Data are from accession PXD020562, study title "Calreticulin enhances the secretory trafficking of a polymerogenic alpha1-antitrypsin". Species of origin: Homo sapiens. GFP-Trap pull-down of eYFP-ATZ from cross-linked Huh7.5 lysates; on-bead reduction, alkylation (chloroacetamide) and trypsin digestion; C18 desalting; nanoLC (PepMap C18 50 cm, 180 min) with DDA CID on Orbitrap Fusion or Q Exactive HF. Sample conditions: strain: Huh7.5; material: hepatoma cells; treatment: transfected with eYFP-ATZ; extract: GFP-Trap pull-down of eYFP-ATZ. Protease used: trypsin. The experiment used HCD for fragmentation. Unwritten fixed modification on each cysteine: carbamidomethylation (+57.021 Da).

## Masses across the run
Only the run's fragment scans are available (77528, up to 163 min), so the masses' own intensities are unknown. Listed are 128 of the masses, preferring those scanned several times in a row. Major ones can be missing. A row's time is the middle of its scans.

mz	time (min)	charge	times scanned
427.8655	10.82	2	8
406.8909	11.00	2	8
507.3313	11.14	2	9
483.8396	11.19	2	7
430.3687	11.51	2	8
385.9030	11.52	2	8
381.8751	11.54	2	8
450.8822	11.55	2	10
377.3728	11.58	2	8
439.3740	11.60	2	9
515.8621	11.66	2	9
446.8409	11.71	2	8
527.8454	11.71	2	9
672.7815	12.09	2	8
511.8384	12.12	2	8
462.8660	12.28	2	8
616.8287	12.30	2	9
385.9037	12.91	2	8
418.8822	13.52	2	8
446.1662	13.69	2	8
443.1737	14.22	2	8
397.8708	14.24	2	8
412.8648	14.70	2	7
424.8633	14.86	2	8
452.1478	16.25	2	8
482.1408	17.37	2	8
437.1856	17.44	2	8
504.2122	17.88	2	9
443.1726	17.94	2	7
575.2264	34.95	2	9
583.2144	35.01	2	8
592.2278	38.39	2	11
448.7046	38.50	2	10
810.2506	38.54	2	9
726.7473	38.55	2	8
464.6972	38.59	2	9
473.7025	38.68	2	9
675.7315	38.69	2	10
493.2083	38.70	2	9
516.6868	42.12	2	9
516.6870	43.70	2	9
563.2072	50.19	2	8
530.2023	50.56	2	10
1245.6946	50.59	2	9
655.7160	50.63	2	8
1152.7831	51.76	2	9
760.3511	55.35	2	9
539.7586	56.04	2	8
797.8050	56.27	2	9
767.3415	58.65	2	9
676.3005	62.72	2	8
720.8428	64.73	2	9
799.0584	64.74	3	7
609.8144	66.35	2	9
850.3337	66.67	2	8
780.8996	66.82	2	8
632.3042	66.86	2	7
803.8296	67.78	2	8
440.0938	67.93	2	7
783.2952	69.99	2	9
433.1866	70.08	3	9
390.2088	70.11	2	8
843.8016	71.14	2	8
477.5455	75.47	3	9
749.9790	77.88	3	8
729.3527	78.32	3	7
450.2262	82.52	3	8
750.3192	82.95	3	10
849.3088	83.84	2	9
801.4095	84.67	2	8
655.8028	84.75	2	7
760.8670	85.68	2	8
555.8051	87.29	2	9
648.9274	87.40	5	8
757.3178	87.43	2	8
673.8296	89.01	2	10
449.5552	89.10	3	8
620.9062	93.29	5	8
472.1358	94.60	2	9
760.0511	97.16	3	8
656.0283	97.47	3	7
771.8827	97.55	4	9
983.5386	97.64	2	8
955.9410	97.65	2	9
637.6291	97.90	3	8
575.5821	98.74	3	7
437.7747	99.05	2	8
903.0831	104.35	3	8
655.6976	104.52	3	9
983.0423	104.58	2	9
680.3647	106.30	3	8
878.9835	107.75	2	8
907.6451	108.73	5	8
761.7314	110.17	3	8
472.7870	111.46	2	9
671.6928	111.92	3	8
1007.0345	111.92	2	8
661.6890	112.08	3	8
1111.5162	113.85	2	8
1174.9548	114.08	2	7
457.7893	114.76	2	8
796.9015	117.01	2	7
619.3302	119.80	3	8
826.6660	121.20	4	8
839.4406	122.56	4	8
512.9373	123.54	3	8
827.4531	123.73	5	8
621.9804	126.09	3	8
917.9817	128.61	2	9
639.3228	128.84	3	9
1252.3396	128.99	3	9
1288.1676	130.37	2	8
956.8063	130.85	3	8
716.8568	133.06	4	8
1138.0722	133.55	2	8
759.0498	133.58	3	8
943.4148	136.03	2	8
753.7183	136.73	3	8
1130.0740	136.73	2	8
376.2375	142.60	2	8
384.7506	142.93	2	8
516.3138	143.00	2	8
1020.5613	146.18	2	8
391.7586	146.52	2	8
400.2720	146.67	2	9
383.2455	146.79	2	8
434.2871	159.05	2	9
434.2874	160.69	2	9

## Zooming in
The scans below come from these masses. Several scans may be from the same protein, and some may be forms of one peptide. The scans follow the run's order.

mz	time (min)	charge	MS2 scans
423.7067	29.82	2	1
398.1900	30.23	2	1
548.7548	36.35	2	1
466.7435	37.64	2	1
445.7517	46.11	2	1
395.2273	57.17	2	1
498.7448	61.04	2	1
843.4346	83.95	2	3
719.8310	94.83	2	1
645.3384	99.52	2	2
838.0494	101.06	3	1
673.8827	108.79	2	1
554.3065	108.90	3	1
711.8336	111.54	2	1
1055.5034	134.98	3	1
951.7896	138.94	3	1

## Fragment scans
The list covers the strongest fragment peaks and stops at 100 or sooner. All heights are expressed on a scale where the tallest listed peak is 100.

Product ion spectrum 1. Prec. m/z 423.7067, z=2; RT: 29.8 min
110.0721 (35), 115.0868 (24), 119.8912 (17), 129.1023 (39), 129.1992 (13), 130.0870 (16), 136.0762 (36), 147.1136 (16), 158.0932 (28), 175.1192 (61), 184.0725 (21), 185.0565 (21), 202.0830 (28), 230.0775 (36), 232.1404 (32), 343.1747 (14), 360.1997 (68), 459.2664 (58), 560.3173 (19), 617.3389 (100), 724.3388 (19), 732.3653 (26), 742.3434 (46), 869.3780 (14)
Peptide: NDGTVQGR
Certainty: 99%
Peak annotations: 158.0932 (y(1)-NH3+) | 175.1192 (y(1)+) | 202.0830 (a(2)+) | 230.0775 (b(2)+) | 232.1404 (y(2)+) | 343.1747 (y(3)-NH3+) | 360.1997 (y(3)+) | 459.2664 (y(4)+) | 560.3173 (y(5)+) | 617.3389 (y(6)+) | 732.3653 (y(7)+)

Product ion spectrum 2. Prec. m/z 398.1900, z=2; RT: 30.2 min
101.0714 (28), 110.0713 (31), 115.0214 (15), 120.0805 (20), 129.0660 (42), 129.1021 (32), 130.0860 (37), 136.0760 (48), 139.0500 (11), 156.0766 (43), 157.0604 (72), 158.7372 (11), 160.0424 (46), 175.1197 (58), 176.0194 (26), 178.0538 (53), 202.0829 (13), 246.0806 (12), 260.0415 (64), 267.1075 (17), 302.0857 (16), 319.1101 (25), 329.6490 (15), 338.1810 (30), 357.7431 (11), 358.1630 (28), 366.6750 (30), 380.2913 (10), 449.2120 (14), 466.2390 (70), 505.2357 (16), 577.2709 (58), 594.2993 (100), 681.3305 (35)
Peptide: NSQSGFR
Certainty: 95%
Peak annotations: 101.0714 (Imm-Q) | 120.0805 (Imm-F) | 175.1197 (y(1)+) | 202.0829 (b(2)+) | 449.2120 (y(4)-NH3+) | 466.2390 (y(4)+) | 577.2709 (y(5)-NH3+) | 594.2993 (y(5)+) | 681.3305 (y(6)+)

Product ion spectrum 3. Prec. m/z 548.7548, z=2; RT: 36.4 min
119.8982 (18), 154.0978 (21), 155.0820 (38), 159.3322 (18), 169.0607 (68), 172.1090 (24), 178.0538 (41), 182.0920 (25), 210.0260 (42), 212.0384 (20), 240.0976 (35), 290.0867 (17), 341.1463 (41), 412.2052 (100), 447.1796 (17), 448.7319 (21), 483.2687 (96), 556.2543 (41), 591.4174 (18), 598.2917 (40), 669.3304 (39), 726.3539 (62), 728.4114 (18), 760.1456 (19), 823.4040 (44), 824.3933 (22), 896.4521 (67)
Peptide: EGSPGADGPPGR
Certainty: 90%
Peak annotations: 155.0820 (internal-PG) | 169.0607 (b(2)-H2O+) | 341.1463 (internal-PGAD) | 412.2052 (y(9)++) | 483.2687 (y(5)+) | 598.2917 (y(6)+) | 669.3304 (y(7)+) | 726.3539 (y(8)+) | 823.4040 (y(9)+)

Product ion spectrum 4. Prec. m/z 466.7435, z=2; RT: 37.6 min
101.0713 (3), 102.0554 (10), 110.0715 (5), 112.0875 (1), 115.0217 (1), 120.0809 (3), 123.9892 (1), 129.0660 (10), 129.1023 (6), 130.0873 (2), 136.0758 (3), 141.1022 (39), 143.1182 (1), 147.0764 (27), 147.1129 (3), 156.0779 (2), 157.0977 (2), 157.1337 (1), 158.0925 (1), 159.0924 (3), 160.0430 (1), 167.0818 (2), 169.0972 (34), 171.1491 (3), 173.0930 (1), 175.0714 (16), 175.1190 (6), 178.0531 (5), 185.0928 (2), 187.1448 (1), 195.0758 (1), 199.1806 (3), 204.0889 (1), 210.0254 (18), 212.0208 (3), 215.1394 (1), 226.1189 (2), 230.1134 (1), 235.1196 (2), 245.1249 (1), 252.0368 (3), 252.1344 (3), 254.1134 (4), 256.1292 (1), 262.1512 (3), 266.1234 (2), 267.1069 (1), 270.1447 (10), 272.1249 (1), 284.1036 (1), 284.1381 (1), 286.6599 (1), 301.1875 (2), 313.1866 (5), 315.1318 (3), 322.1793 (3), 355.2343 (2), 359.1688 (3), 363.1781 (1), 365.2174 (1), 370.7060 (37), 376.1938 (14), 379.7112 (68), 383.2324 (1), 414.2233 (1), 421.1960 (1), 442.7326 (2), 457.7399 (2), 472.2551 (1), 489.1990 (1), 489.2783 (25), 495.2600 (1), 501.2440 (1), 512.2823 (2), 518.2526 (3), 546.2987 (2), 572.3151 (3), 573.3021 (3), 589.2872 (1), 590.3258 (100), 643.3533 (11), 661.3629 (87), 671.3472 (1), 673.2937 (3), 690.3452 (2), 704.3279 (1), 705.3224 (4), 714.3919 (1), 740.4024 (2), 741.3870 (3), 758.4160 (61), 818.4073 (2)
Peptide: SSPATADKR
Certainty: 99%
Peak annotations: 112.0875 (Imm-R-NH3) | 141.1022 (internal-PA-CO) | 147.0764 (a(2)+) | 157.0977 (internal-SP-CO) | 158.0925 (y(1)-NH3+) | 167.0818 (internal-SP-H2O) | 169.0972 (internal-PA) | 173.0930 (internal-AT) | 175.0714 (b(2)+) | 175.1190 (y(1)+) | 185.0928 (internal-SP) | 252.1344 (internal-PAT-H2O) | 254.1134 (b(3)-H2O+) | 256.1292 (internal-SPA) | 270.1447 (internal-PAT) | 272.1249 (b(3)+) | 286.6599 (y(5)-H2O++) | 322.1793 (y(6)-H2O++) | 370.7060 (y(7)-H2O++) | 379.7112 (y(7)++) | 414.2233 (y(8)-H2O++) | 457.7399 (precursor-H2O++) | 472.2551 (y(4)-NH3+) | 489.2783 (y(4)+) | 572.3151 (y(5)-H2O+) | 573.3021 (y(5)-NH3+) | 590.3258 (y(5)+) | 643.3533 (y(6)-H2O+) | 661.3629 (y(6)+) | 740.4024 (y(7)-H2O+) | 741.3870 (y(7)-NH3+) | 758.4160 (y(7)+)

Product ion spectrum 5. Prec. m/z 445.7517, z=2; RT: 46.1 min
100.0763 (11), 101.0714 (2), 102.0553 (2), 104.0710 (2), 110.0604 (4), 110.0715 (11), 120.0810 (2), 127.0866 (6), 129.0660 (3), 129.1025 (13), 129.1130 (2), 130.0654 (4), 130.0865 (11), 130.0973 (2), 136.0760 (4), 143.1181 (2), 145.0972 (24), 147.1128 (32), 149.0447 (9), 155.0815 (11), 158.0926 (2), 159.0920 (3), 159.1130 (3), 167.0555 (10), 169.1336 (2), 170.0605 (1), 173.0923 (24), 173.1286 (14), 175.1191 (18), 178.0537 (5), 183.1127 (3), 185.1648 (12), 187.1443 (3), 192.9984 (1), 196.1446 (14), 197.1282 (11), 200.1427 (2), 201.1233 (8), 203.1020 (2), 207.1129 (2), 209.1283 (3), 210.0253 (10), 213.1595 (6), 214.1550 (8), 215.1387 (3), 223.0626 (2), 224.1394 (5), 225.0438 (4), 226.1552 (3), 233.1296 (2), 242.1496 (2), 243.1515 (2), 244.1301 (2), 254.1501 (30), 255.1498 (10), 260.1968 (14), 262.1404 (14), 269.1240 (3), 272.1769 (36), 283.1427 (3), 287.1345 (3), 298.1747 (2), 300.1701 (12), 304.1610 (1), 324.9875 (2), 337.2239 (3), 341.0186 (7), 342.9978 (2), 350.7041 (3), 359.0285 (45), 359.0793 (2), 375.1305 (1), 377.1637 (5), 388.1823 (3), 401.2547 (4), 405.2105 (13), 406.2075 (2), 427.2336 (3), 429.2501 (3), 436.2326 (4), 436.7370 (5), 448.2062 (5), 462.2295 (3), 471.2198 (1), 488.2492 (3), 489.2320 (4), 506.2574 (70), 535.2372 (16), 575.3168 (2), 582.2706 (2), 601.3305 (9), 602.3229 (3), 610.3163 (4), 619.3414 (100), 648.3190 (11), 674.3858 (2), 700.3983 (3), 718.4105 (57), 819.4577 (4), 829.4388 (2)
Peptide: ATVLTTER
Certainty: 99%
Peak annotations: 102.0553 (Imm-E) | 129.1130 (Imm-R) | 145.0972 (a(2)+) | 155.0815 (b(2)-H2O+) | 158.0926 (y(1)-NH3+) | 173.0923 (b(2)+) | 173.1286 (internal-TV-CO) | 175.1191 (y(1)+) | 183.1127 (internal-TV-H2O) | 185.1648 (internal-VL-CO) | 187.1443 (internal-LT-CO) | 197.1282 (internal-LT-H2O) | 201.1233 (internal-TV) | 203.1020 (internal-TT) | 213.1595 (internal-VL) | 215.1387 (internal-LT) | 254.1501 (b(3)-H2O+) | 287.1345 (y(2)-NH3+) | 304.1610 (y(2)+) | 350.7041 (y(6)-H2O++) | 388.1823 (y(3)-NH3+) | 405.2105 (y(3)+) | 488.2492 (y(4)-H2O+) | 489.2320 (y(4)-NH3+) | 506.2574 (y(4)+) | 601.3305 (y(5)-H2O+) | 619.3414 (y(5)+) | 700.3983 (y(6)-H2O+) | 718.4105 (y(6)+) | 819.4577 (y(7)+)

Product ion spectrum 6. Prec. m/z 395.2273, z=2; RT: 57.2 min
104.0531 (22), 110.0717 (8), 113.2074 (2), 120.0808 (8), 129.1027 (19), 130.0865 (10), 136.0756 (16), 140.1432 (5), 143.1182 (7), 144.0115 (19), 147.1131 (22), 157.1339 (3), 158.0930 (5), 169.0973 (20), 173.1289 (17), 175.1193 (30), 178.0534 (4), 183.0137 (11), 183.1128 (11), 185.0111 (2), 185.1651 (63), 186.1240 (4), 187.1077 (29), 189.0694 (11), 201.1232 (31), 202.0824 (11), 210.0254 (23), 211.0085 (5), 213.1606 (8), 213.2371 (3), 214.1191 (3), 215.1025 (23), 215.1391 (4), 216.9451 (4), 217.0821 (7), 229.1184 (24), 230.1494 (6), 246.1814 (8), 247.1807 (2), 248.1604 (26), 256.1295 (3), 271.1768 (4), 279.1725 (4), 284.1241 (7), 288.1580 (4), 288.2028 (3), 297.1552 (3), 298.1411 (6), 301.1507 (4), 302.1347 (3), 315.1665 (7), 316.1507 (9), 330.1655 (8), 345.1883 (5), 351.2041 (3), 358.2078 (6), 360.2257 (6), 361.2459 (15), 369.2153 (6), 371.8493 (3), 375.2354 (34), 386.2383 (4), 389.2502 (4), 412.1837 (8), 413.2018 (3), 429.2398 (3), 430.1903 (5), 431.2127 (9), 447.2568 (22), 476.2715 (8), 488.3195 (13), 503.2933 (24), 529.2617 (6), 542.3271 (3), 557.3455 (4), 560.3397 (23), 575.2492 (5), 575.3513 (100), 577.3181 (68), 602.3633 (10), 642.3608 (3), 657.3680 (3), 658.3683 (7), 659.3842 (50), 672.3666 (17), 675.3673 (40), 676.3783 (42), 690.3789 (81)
Peptide: VDSISIR
Certainty: 99%
Peak annotations: 158.0930 (y(1)-NH3+) | 175.1193 (y(1)+) | 187.1077 (a(2)+) | 215.1025 (b(2)+) | 271.1768 (y(2)-NH3+) | 279.1725 (y(5)-H2O++) | 284.1241 (b(3)-H2O+) | 288.1580 (internal-SIS) | 288.2028 (y(2)+) | 298.1411 (internal-DSI-H2O) | 302.1347 (b(3)+) | 316.1507 (internal-DSI) | 358.2078 (y(3)-NH3+) | 375.2354 (y(3)+) | 488.3195 (y(4)+) | 557.3455 (y(5)-H2O+) | 575.3513 (y(5)+) | 672.3666 (y(6)-H2O+) | 690.3789 (y(6)+)

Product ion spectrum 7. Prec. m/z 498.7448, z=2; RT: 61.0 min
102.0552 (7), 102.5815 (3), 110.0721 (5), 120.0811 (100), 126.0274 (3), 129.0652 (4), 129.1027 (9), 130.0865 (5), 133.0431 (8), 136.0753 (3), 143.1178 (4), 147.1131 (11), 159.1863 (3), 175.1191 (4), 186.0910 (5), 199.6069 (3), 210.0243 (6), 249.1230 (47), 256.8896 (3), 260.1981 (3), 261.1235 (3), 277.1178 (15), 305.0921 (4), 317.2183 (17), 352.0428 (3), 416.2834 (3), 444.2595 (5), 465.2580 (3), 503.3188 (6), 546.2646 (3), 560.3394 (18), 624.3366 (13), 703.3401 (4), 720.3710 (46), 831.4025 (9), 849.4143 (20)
Peptide: FECGSVGLK
Certainty: 99%
Peak annotations: 102.0552 (Imm-E) | 120.0811 (Imm-F) | 129.1027 (y(1)-H2O+) | 130.0865 (y(1)-NH3+) | 133.0431 (Imm-C(cam)) | 147.1131 (y(1)+) | 249.1230 (a(2)+) | 260.1981 (y(2)+) | 277.1178 (b(2)+) | 305.0921 (internal-CGS) | 317.2183 (y(3)+) | 416.2834 (y(4)+) | 503.3188 (y(5)+) | 560.3394 (y(6)+) | 703.3401 (y(7)-NH3+) | 720.3710 (y(7)+) | 831.4025 (y(8)-H2O+) | 849.4143 (y(8)+)

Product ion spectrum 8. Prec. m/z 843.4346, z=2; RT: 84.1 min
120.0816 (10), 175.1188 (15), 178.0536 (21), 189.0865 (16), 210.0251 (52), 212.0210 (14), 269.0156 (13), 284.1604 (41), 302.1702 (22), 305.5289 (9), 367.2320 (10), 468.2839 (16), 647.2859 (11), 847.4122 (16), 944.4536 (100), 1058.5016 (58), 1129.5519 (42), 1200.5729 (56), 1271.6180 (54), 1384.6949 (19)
Peptide: TSILAAANPISGHYDR
Certainty: 99%
Peak annotations: 175.1188 (y(1)+) | 189.0865 (b(2)+) | 284.1604 (b(3)-H2O+) | 302.1702 (b(3)+) | 468.2839 (b(5)-H2O+) | 647.2859 (y(5)+) | 847.4122 (y(7)+) | 944.4536 (y(8)+) | 1058.5016 (y(9)+) | 1200.5729 (y(11)+) | 1271.6180 (y(12)+) | 1384.6949 (y(13)+)

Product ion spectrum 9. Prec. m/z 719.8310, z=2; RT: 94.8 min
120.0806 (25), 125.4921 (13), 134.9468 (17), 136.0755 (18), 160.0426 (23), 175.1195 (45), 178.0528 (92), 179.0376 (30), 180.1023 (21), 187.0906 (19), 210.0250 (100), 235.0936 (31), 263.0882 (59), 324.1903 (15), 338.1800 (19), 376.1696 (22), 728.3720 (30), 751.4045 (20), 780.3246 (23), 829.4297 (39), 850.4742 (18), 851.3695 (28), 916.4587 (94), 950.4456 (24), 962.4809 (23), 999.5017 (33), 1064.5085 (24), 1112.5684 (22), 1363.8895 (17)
Peptide: MMLM(ox)STATAFYR
Certainty: 99%
Peak annotations: 120.0806 (Imm-F) | 136.0755 (Imm-Y) | 175.1195 (y(1)+) | 235.0936 (a(2)+) | 263.0882 (b(2)+) | 338.1800 (y(2)+) | 376.1696 (b(3)+) | 728.3720 (y(6)+) | 829.4297 (y(7)+) | 916.4587 (y(8)+) | 1112.5684 (y(10)-CH4SO+)

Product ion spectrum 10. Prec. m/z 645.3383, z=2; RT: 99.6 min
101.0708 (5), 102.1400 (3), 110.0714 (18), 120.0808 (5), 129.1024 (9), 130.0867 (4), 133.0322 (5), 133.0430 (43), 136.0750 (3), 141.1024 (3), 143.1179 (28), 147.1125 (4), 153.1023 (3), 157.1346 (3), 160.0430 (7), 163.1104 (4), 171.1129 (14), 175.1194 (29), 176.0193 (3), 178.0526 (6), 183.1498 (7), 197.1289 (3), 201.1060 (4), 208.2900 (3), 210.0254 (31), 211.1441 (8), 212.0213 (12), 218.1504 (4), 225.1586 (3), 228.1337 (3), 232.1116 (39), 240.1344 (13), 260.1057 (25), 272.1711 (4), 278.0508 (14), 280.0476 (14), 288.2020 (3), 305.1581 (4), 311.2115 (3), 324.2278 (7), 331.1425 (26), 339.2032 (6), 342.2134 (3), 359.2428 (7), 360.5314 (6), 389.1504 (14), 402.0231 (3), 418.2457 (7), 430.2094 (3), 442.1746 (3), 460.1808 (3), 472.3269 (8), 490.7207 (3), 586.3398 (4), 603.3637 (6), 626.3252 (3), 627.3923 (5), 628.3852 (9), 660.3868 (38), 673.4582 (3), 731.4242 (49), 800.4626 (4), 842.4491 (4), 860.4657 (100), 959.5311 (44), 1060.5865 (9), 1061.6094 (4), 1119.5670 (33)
Peptide: AVCVEAGMIALR
Certainty: 99%
Peak annotations: 133.0430 (Imm-C(cam)) | 143.1179 (a(2)+) | 153.1023 (b(2)-H2O+) | 171.1129 (b(2)+) | 175.1194 (y(1)+) | 232.1116 (internal-VC-CO) | 260.1057 (internal-VC) | 288.2020 (y(2)+) | 331.1425 (b(3)+) | 342.2134 (y(3)-NH3+) | 359.2428 (y(3)+) | 389.1504 (internal-CVE) | 430.2094 (b(4)+) | 472.3269 (y(4)+) | 586.3398 (y(5)-NH3+) | 603.3637 (y(5)+) | 660.3868 (y(6)+) | 731.4242 (y(7)+) | 842.4491 (y(8)-H2O+) | 860.4657 (y(8)+) | 959.5311 (y(9)+) | 1119.5670 (y(10)+)

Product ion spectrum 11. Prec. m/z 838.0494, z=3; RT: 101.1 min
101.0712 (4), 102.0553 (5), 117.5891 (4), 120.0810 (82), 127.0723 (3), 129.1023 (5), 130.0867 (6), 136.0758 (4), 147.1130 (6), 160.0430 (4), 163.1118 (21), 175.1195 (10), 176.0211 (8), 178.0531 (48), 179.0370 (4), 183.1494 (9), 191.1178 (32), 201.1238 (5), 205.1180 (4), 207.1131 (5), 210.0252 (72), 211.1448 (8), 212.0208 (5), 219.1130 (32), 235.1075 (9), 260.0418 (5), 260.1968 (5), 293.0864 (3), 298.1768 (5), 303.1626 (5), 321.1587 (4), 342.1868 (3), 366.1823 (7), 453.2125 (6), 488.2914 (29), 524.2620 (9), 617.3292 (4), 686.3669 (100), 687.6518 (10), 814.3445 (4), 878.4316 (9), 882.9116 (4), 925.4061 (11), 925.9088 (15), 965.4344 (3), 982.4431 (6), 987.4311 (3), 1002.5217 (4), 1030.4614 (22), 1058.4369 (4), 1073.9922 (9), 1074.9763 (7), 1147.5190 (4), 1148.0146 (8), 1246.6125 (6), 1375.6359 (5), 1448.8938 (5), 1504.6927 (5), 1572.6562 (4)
Peptide: FAFSPLSEEEEEDEQKEPMLK
Certainty: 99%
Peak annotations: 101.0712 (Imm-Q) | 102.0553 (Imm-E) | 120.0810 (Imm-F) | 129.1023 (y(1)-H2O+) | 130.0867 (y(1)-NH3+) | 147.1130 (y(1)+) | 191.1178 (a(2)+) | 219.1130 (b(2)+) | 260.1968 (y(2)+) | 298.1768 (internal-SPL) | 342.1868 (internal-PML) | 366.1823 (b(3)+) | 453.2125 (b(4)+) | 488.2914 (y(4)+) | 617.3292 (y(5)+) | 925.4061 (y(15)++) | 925.9088 (y(15)++ 13C) | 1002.5217 (y(8)+) | 1030.4614 (y(17)++) | 1073.9922 (y(18)++) | 1147.5190 (y(19)++) | 1148.0146 (y(19)++ 13C) | 1246.6125 (y(10)+) | 1375.6359 (y(11)+) | 1504.6927 (y(12)+)

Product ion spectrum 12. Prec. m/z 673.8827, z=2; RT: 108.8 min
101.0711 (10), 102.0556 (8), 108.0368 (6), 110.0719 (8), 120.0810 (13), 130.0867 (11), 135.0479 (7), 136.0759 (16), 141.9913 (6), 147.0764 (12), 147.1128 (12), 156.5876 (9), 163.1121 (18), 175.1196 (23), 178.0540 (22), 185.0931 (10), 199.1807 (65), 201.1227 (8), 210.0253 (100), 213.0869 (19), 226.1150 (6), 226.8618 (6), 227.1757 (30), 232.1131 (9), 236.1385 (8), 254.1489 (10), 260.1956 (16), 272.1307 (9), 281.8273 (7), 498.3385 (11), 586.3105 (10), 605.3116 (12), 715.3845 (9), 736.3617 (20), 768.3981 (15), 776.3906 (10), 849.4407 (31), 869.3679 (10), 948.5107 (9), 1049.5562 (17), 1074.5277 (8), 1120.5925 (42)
Peptide: IIATVLMTEDIK
Certainty: 99%
Peak annotations: 102.0556 (Imm-E) | 130.0867 (y(1)-NH3+) | 147.1128 (y(1)+) | 199.1807 (a(2)+) | 201.1227 (internal-TV) | 227.1757 (b(2)+) | 260.1956 (y(2)+) | 605.3116 (y(5)+) | 736.3617 (y(6)+) | 849.4407 (y(7)+) | 948.5107 (y(8)+) | 1049.5562 (y(9)+) | 1120.5925 (y(10)+)

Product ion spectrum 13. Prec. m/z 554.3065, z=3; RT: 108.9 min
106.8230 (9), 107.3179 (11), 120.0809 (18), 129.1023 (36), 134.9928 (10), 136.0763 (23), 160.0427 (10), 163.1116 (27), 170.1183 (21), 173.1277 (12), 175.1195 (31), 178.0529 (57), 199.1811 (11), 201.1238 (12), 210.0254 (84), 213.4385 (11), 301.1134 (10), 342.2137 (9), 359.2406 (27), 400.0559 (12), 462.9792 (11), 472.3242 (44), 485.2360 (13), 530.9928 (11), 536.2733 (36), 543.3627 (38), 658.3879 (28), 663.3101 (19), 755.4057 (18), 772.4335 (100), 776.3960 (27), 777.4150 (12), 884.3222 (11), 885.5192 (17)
Peptide: YKDAANLLNDALAIR
Certainty: 98%
Peak annotations: 136.0763 (Imm-Y) | 175.1195 (y(1)+) | 301.1134 (internal-NDA) | 342.2137 (y(3)-NH3+) | 359.2406 (y(3)+) | 472.3242 (y(4)+) | 543.3627 (y(5)+) | 658.3879 (y(6)+) | 663.3101 (b(6)+) | 755.4057 (y(7)-NH3+) | 772.4335 (y(7)+) | 776.3960 (b(7)+) | 885.5192 (y(8)+)

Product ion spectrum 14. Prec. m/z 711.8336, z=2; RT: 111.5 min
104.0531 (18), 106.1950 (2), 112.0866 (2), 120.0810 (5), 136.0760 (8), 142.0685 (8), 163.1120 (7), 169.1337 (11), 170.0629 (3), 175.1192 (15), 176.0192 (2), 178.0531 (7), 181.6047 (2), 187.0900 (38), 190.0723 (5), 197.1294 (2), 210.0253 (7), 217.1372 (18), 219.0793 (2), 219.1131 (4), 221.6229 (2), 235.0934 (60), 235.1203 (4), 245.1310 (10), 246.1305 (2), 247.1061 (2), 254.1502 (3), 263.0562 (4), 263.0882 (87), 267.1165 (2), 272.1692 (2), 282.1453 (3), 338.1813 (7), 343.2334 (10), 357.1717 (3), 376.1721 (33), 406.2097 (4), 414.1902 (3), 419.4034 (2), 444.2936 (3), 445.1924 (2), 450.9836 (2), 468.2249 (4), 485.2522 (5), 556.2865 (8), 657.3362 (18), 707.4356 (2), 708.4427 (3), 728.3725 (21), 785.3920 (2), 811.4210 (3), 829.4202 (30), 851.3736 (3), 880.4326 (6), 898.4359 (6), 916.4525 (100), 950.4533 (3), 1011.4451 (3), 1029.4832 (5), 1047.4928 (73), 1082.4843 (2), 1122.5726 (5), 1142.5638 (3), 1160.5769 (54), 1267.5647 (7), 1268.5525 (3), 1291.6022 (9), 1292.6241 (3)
Compared with scan 9, the neutral mass is about 15.99 Da lighter. Shared peaks include scan 9's b(2)+, b(3)+, y(1)+, y(2)+, y(6)+, y(7)+ and y(8)+.
Peptide: MMLMSTATAFYR
Certainty: 99%
Peak annotations: 104.0531 (Imm-M) | 112.0866 (Imm-R-NH3) | 120.0810 (Imm-F) | 136.0760 (Imm-Y) | 175.1192 (y(1)+) | 217.1372 (internal-ML-CO) | 219.0793 (internal-MS) | 219.1131 (internal-AF) | 235.0934 (a(2)+) | 245.1310 (internal-ML) | 263.0882 (b(2)+) | 338.1813 (y(2)+) | 376.1721 (b(3)+) | 406.2097 (y(7)-H2O++) | 468.2249 (y(3)-NH3+) | 485.2522 (y(3)+) | 556.2865 (y(4)+) | 657.3362 (y(5)+) | 728.3725 (y(6)+) | 829.4202 (y(7)+) | 898.4359 (y(8)-H2O+) | 916.4525 (y(8)+) | 1029.4832 (y(9)-H2O+) | 1047.4928 (y(9)+) | 1142.5638 (y(10)-H2O+) | 1160.5769 (y(10)+)

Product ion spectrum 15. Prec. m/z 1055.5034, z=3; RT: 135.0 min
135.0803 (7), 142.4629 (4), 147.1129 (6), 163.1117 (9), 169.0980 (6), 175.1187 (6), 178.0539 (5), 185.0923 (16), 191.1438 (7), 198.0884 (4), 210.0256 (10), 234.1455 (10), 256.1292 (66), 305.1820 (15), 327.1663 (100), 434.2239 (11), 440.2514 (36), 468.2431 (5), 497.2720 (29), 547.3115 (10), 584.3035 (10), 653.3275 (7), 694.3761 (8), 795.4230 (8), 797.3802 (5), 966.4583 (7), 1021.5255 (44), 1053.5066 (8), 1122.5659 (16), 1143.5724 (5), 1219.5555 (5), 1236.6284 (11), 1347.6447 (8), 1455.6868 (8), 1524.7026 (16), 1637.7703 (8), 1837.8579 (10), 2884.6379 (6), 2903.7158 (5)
Peptide: (ac)-AAAALGSSSGSASPAVAELCQNTPETFLEASK
Certainty: 99%
Peak annotations: 147.1129 (y(1)+) | 169.0980 (internal-PA) | 185.0923 (b(2)+) | 234.1455 (y(2)+) | 256.1292 (b(3)+) | 305.1820 (y(3)+) | 327.1663 (b(4)+) | 434.2239 (y(4)+) | 440.2514 (b(5)+) | 468.2431 (internal-PAVAE) | 497.2720 (b(6)+) | 547.3115 (y(5)+) | 584.3035 (b(7)+) | 653.3275 (b(8)-H2O+) | 694.3761 (y(6)+) | 795.4230 (y(7)+) | 797.3802 (b(10)-H2O+) | 1021.5255 (y(9)+) | 1122.5659 (y(10)+) | 1347.6447 (y(12)-NH3+) | 1524.7026 (y(13)+) | 1637.7703 (y(14)+) | 1837.8579 (y(16)+)

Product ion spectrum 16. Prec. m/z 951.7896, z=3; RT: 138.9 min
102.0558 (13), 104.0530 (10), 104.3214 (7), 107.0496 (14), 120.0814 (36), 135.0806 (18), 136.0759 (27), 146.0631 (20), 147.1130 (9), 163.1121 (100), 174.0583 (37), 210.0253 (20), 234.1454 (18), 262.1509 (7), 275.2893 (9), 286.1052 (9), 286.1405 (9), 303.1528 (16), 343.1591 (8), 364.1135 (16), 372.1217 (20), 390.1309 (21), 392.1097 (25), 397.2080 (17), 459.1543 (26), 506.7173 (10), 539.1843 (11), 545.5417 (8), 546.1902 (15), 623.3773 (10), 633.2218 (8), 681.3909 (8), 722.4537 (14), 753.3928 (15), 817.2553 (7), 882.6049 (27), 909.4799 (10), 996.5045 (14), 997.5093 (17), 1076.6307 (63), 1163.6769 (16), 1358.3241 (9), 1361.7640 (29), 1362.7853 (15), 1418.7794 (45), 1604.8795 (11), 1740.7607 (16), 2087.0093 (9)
Peptide: (ac)-MESSSSSNSYFSVGPTSPSAVVLLYSK
Certainty: 90%
Peak annotations: 102.0558 (Imm-E) | 104.0530 (Imm-M) | 120.0814 (Imm-F) | 136.0759 (Imm-Y) | 146.0631 (a(1)+) | 147.1130 (y(1)+) | 174.0583 (b(1)+) | 234.1454 (y(2)+) | 286.1405 (internal-PTS) | 343.1591 (internal-GPTS) | 372.1217 (b(3)-H2O+) | 390.1309 (b(3)+) | 397.2080 (y(3)+) | 459.1543 (b(4)-H2O+) | 546.1902 (b(5)-H2O+) | 623.3773 (y(5)+) | 633.2218 (b(6)-H2O+) | 681.3909 (y(13)++) | 722.4537 (y(6)+) | 1076.6307 (y(10)+) | 1163.6769 (y(11)+) | 1361.7640 (y(13)+) | 1418.7794 (y(14)+) | 1604.8795 (y(16)+)

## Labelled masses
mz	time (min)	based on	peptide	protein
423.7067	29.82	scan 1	NDGTVQGR	DCTN1
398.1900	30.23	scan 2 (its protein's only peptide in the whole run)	NSQSGFR	PLA2G6 (rests on one peptide)
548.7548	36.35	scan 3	EGSPGADGPPGR	COL2A1
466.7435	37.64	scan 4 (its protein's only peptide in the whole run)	SSPATADKR	SHROOM3 (rests on one peptide)
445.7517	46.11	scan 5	ATVLTTER	PRPF19
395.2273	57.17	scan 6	VDSISIR	NGLY1
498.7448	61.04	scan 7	FECGSVGLK	NGLY1
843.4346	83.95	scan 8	TSILAAANPISGHYDR	MCM6
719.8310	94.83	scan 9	MMLM(ox)STATAFYR	MGST1
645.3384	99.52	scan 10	AVCVEAGMIALR	PSMC3
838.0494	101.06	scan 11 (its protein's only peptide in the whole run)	FAFSPLSEEEEEDEQKEPMLK	TMEM87A (rests on one peptide)
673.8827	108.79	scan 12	IIATVLMTEDIK	EIF4G1
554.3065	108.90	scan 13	YKDAANLLNDALAIR	KLC1
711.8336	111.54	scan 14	MMLMSTATAFYR	MGST1
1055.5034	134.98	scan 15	(ac)-AAAALGSSSGSASPAVAELCQNTPETFLEASK	NGLY1
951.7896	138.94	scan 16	(ac)-MESSSSSNSYFSVGPTSPSAVVLLYSK	GNPAT

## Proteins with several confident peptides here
- Scans 6, 7 and 15: 3 peptides of Peptide-N(4)-(N-acetyl-beta-glucosaminyl)asparagine amidase (NGLY1, Q96IV0). These scans cover residues 2-33 and 555-570 of its 654 residues.